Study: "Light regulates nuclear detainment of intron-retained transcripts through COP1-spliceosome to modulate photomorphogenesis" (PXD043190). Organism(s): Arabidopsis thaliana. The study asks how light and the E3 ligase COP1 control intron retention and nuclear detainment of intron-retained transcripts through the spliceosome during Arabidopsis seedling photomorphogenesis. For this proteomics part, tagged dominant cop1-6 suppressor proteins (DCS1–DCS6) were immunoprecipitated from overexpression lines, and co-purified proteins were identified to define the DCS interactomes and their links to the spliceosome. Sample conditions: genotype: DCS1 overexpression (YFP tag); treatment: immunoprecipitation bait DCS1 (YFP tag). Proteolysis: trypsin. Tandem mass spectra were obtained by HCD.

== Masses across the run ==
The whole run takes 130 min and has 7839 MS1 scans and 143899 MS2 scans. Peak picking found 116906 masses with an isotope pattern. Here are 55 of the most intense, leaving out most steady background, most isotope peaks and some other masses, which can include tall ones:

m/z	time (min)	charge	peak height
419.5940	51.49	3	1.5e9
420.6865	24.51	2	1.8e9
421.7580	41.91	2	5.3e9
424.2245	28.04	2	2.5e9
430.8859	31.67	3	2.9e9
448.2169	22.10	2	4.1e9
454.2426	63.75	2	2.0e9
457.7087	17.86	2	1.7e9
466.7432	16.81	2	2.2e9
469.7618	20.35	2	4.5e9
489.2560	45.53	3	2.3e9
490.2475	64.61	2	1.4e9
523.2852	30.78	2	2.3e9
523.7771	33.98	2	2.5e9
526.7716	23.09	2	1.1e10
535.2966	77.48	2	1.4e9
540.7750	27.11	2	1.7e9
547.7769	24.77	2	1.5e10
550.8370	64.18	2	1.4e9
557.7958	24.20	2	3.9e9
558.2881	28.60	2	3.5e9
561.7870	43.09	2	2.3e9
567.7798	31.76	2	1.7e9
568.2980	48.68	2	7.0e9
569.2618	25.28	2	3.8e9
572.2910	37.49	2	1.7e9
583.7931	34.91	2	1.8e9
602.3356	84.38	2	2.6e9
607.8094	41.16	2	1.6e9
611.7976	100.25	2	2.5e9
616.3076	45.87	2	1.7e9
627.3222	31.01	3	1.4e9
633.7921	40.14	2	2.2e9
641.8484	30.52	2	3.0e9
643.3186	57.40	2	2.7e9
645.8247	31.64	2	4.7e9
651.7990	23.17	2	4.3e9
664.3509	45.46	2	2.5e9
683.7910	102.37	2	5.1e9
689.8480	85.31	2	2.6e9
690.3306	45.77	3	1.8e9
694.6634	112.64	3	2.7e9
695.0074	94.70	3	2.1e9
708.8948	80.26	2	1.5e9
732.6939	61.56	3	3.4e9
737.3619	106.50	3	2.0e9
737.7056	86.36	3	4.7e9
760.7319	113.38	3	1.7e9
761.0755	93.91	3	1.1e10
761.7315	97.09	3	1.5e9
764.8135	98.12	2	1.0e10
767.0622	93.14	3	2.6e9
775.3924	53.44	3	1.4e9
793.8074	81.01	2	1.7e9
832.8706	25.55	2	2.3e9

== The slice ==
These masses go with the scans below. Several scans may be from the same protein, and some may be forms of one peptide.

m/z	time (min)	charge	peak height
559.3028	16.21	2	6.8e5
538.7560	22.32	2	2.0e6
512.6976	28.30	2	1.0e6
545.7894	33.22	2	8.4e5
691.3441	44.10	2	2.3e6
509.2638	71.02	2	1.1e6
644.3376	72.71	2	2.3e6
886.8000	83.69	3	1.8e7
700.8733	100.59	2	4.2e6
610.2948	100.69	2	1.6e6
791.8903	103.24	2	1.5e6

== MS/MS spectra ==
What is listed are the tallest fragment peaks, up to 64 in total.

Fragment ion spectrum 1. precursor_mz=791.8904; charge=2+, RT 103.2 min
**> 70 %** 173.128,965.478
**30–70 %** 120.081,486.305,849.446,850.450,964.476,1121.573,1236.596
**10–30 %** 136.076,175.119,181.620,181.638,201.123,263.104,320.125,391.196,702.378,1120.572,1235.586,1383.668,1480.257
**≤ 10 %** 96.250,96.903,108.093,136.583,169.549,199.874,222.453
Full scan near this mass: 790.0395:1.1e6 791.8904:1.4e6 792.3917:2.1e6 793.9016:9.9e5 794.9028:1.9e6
Plausible peptides: {"SLFDGVDFSEPLTR": "99%"}
Source protein: Heat shock 70 kDa protein BIP1 (BIP1, Q9LKR3) (or a close relative)
Ion assignments: 175.12 = y1 | 486.31 = y4 | 702.38 = y6 | 849.45 = y7 | 964.48 = y8 | 1120.57 = y10 | 1235.59 = y11 | 201.12 = b2 | 173.13 = a2 | 263.10 = int(FD) | 320.13 = int(FDG) | 120.08 = F immonium

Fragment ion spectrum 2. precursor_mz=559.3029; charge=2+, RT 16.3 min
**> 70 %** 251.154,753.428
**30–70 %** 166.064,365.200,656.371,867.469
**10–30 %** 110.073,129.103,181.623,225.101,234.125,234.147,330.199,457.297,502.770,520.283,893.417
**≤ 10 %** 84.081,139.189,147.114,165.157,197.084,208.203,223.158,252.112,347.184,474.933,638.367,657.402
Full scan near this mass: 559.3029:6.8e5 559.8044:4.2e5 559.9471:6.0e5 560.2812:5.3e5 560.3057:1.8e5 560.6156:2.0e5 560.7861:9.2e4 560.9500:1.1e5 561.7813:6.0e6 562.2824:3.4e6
Plausible peptides: {"IHNPPPVESK": "99%"}
Source protein: Remorin (DBP, O80837)
Ion assignments: 147.11 = y1 | 234.15 = y2 | 656.37 = y6 | 753.43 = y7 | 867.47 = y8 | 502.77 = y9++ | 251.15 = b2 | 365.20 = b3 | 129.10 = y1-H2O | 638.37 = y6-H2O | 347.18 = b3-H2O | 223.16 = a2 | 252.11 = int(HN) | 520.28 = int(PPPVE) | 84.08 = K-NH3 immonium | 110.07 = H immonium

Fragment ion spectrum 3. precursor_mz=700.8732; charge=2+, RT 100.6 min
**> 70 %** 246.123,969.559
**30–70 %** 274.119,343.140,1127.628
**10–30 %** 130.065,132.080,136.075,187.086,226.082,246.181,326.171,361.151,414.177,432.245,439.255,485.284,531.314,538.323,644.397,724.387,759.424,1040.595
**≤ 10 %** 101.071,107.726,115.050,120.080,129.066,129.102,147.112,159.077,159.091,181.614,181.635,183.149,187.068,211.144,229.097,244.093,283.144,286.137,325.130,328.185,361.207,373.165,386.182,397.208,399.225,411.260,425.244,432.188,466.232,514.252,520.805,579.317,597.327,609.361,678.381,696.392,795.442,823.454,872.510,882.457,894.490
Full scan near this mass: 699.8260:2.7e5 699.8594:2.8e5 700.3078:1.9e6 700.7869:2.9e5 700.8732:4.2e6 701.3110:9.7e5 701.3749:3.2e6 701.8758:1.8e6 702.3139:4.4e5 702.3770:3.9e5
Plausible peptides: {"SWSAPIDIVADVK": "99%"}
Source protein: Uncharacterized protein At1g32220, chloroplastic (At1g32220, Q9FVR6)
Ion assignments: 147.11 = y1 | 246.18 = y2 | 361.21 = y3 | 432.25 = y4 | 531.31 = y5 | 644.40 = y6 | 759.42 = y7 | 872.51 = y8 | 969.56 = y9 | 485.28 = y9++ | 1040.60 = y10 | 520.81 = y10++ | 1127.63 = y11 | 274.12 = b2 | 361.15 = b3 | 432.19 = b4 | 129.10 = y1-H2O | 343.14 = b3-H2O | 414.18 = b4-H2O | 246.12 = a2 | 159.08 = int(SA) | 183.15 = int(PI-CO) | 211.14 = int(PI) | 286.14 = int(VAD) | 326.17 = int(PID) | 328.19 = int(DIV) | 397.21 = int(APID) | 399.23 = int(DIVA) | 439.26 = int(PIDI) | 538.32 = int(PIDIV) | 609.36 = int(PIDIVA) | 159.09 = W immonium

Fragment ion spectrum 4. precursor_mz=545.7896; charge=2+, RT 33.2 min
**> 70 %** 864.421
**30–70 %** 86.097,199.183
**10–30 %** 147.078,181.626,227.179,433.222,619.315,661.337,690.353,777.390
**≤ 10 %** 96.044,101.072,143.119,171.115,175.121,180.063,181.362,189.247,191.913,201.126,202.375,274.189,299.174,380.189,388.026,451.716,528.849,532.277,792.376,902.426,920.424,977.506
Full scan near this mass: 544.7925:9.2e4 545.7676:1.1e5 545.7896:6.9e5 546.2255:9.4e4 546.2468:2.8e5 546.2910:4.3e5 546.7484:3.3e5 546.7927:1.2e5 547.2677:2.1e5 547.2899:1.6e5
Plausible peptides: {"LLSSASEEVR": "99%"}
Source protein: Importin subunit alpha-6 (IMPA6, Q9FWY7)
Ion assignments: 175.12 = y1 | 274.19 = y2 | 532.28 = y4 | 619.32 = y5 | 690.35 = y6 | 777.39 = y7 | 864.42 = y8 | 977.51 = y9 | 227.18 = b2 | 380.19 = y7-H2O++ | 199.18 = a2 | 201.13 = int(LS) | 86.10 = L/I immonium

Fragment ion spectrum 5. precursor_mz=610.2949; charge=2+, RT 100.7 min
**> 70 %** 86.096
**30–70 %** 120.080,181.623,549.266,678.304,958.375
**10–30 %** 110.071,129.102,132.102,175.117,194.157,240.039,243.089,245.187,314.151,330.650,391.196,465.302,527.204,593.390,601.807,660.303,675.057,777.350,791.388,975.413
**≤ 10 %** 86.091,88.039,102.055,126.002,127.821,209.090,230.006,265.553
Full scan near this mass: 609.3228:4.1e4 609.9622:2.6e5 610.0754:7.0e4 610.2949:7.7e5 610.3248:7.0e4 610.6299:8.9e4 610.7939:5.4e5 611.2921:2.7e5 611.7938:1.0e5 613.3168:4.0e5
Plausible peptides: unidentified

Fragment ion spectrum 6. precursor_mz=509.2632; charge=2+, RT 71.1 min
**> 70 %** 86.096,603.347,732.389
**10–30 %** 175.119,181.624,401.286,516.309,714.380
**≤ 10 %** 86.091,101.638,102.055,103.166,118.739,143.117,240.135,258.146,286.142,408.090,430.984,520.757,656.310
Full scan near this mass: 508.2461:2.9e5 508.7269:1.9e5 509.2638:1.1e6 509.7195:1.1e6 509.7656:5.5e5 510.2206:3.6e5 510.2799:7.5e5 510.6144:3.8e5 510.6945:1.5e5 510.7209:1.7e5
Plausible peptides: {"DGLESDLLR": "99%"}
Source protein: Small ribosomal subunit protein mS81 (rPPR8) (At5g15980, Q8LPF1)
Ion assignments: 175.12 = y1 | 401.29 = y3 | 516.31 = y4 | 603.35 = y5 | 732.39 = y6 | 286.14 = b3 | 714.38 = y6-H2O | 258.15 = a3 | 86.10 = L/I immonium | 102.06 = E immonium

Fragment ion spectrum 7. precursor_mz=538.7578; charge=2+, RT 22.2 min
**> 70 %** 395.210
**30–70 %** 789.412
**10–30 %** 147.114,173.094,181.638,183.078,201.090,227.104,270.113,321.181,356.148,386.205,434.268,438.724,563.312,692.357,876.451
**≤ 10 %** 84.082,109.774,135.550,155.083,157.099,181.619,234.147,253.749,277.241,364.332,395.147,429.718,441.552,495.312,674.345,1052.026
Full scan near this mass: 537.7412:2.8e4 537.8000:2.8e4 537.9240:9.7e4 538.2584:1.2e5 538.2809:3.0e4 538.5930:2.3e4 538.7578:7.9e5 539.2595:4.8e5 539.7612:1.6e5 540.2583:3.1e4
Plausible peptides: {"EASPEELSSK": "99%"}
Source protein: Small ribosomal subunit protein mS81 (rPPR8) (At5g15980, Q8LPF1)
Ion assignments: 147.11 = y1 | 234.15 = y2 | 321.18 = y3 | 434.27 = y4 | 563.31 = y5 | 692.36 = y6 | 789.41 = y7 | 395.21 = y7++ | 876.45 = y8 | 438.72 = y8++ | 201.09 = b2 | 674.35 = y6-H2O | 386.21 = y7-H2O++ | 429.72 = y8-H2O++ | 183.08 = b2-H2O | 270.11 = b3-H2O | 173.09 = a2 | 227.10 = int(PE) | 356.15 = int(PEE) | 84.08 = K-NH3 immonium

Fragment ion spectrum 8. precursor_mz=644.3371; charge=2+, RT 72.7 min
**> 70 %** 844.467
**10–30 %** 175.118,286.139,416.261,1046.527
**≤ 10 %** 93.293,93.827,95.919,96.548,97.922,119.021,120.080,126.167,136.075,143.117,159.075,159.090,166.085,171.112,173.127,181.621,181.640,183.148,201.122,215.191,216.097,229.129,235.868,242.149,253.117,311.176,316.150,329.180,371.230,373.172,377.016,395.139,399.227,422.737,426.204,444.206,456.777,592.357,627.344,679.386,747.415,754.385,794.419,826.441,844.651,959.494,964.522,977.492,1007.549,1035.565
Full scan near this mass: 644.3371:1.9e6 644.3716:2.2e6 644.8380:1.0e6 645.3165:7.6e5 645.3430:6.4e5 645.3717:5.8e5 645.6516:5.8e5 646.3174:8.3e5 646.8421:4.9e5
Plausible peptides: {"AGLSDPGRPIASF": "99%"}
Source protein: Chaperone protein ClpB3, chloroplastic (CLPB3, Q9LF37)
Ion assignments: 166.09 = y1 | 253.12 = y2 | 747.42 = y7 | 844.47 = y8 | 422.74 = y8++ | 959.49 = y9 | 1046.53 = y10 | 242.15 = b3 | 329.18 = b4 | 444.21 = b5 | 754.39 = b8 | 964.52 = b10 | 1035.57 = b11 | 311.18 = b4-H2O | 426.20 = b5-H2O | 143.12 = int(GL-CO) | 159.08 = int(AS) | 171.11 = int(GL) | 173.13 = int(LS-CO) | 201.12 = int(LS) | 316.15 = int(LSD) | 373.17 = int(GLSD) | 592.36 = int(PGRPIA) | 120.08 = F immonium

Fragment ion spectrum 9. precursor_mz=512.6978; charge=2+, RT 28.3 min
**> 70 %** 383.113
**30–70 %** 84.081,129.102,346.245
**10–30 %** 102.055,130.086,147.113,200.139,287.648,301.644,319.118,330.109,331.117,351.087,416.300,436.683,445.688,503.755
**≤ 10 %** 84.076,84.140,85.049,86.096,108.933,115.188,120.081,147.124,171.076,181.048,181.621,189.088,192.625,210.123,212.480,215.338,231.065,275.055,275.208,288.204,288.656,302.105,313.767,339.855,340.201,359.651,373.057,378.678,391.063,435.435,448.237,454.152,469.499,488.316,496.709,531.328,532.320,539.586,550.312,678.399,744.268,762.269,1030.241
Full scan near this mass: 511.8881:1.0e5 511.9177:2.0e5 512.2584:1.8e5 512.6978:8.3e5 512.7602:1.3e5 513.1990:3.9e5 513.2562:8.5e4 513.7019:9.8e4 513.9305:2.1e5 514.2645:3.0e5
Plausible peptides: no confident match

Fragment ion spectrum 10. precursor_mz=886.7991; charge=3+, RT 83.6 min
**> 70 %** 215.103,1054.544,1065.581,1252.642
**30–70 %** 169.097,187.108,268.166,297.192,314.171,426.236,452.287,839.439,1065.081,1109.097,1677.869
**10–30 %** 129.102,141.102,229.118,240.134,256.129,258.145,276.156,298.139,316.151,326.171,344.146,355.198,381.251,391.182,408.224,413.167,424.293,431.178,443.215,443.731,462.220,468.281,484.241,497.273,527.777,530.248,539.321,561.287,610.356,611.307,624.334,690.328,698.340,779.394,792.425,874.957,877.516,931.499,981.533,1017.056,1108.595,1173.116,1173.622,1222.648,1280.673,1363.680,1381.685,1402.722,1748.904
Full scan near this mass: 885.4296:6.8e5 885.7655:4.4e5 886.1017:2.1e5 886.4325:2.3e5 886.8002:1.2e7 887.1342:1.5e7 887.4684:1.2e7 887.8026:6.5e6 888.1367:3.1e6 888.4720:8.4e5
Plausible peptides: {"VDVESPAVLAPAKEPTPAPVEVADEK": "99%"}
Source protein: Remorin (DBP, O80837)
Ion assignments: 276.16 = y2 | 391.18 = y3 | 462.22 = y4 | 561.29 = y5 | 690.33 = y6 | 443.73 = y8++ | 1054.54 = y10 | 527.78 = y10++ | 1252.64 = y12 | 1381.69 = y13 | 1677.87 = y16 | 839.44 = y16++ | 1748.90 = y17 | 874.96 = y17++ | 931.50 = y18++ | 1065.08 = y21++ | 1108.60 = y22++ | 1173.12 = y23++ | 1222.65 = y24++ | 215.10 = b2 | 314.17 = b3 | 443.22 = b4 | 530.25 = b5 | 698.34 = b7 | 981.53 = b10 | 129.10 = y1-H2O | 258.15 = y2-H2O | 1363.68 = y13-H2O | 779.39 = b8-H2O | 187.11 = a2 | 141.10 = int(PA-CO) | 169.10 = int(PA) | 229.12 = int(VE) | 240.13 = int(APA) | 256.13 = int(SPA) | 268.17 = int(PAV) | 297.19 = int(PAK) | 298.14 = int(VES-H2O) | 316.15 = int(VES) | 326.17 = int(PVE) | 344.15 = int(DVE) | 355.20 = int(KEP) | 381.25 = int(PAVL) | 426.24 = int(PAKE) | 431.18 = int(DVES) | 452.29 = int(PAVLA) | 611.31 = int(PVEVAD) | 624.33 = int(PAKEPT) | 1065.58 = y21++ isotope | 1109.10 = y22++ isotope | 1173.62 = y23++ isotope

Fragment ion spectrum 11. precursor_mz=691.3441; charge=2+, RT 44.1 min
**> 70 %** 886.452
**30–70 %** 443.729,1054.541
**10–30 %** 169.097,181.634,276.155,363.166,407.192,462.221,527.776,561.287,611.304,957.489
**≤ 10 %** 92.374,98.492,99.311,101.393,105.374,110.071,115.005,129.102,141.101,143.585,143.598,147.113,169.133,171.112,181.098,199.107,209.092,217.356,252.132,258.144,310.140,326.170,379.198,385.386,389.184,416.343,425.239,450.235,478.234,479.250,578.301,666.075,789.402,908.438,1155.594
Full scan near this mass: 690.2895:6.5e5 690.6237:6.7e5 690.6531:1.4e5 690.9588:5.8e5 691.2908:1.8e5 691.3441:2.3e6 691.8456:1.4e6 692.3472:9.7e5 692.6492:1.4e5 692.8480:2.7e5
Compared with scan 10, the neutral mass is about 1276.70 Da lighter. Shared peaks include scan 10's y2, y4, y5, y8++, y10 and y10++.
Plausible peptides: {"EPTPAPVEVADEK": "99%"}
Source protein: Remorin (DBP, O80837)
Ion assignments: 147.11 = y1 | 276.16 = y2 | 462.22 = y4 | 561.29 = y5 | 789.40 = y7 | 886.45 = y8 | 443.73 = y8++ | 957.49 = y9 | 479.25 = y9++ | 1054.54 = y10 | 527.78 = y10++ | 1155.59 = y11 | 578.30 = y11++ | 129.10 = y1-H2O | 258.14 = y2-H2O | 209.09 = b2-H2O | 310.14 = b3-H2O | 407.19 = b4-H2O | 478.23 = b5-H2O | 199.11 = a2 | 141.10 = int(PA-CO) | 169.10 = int(PA) | 171.11 = int(VA) | 326.17 = int(PVE) | 425.24 = int(PVEV) | 611.30 = int(PVEVAD)

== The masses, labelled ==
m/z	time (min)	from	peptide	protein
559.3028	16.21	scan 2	IHNPPPVESK	DBP
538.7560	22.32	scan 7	EASPEELSSK	At5g15980
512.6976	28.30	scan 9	unknown	-
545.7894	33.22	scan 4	LLSSASEEVR	IMPA6
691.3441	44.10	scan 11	EPTPAPVEVADEK	DBP
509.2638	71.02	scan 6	DGLESDLLR	At5g15980
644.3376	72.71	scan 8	AGLSDPGRPIASF	CLPB3
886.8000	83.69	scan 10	VDVESPAVLAPAKEPTPAPVEVADEK	DBP
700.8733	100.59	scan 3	SWSAPIDIVADVK	At1g32220
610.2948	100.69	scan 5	unknown	-
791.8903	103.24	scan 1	SLFDGVDFSEPLTR	BIP1 (or a close relative)

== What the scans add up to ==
- Scans 2, 10 and 11: 3 peptides of Remorin (DBP, O80837). These scans cover residues 10-45 of its 190 residues.
- Scans 6 and 7: 2 peptides of Small ribosomal subunit protein mS81 (rPPR8) (At5g15980, Q8LPF1). These scans cover residues 142-151 and 198-206 of its 668 residues.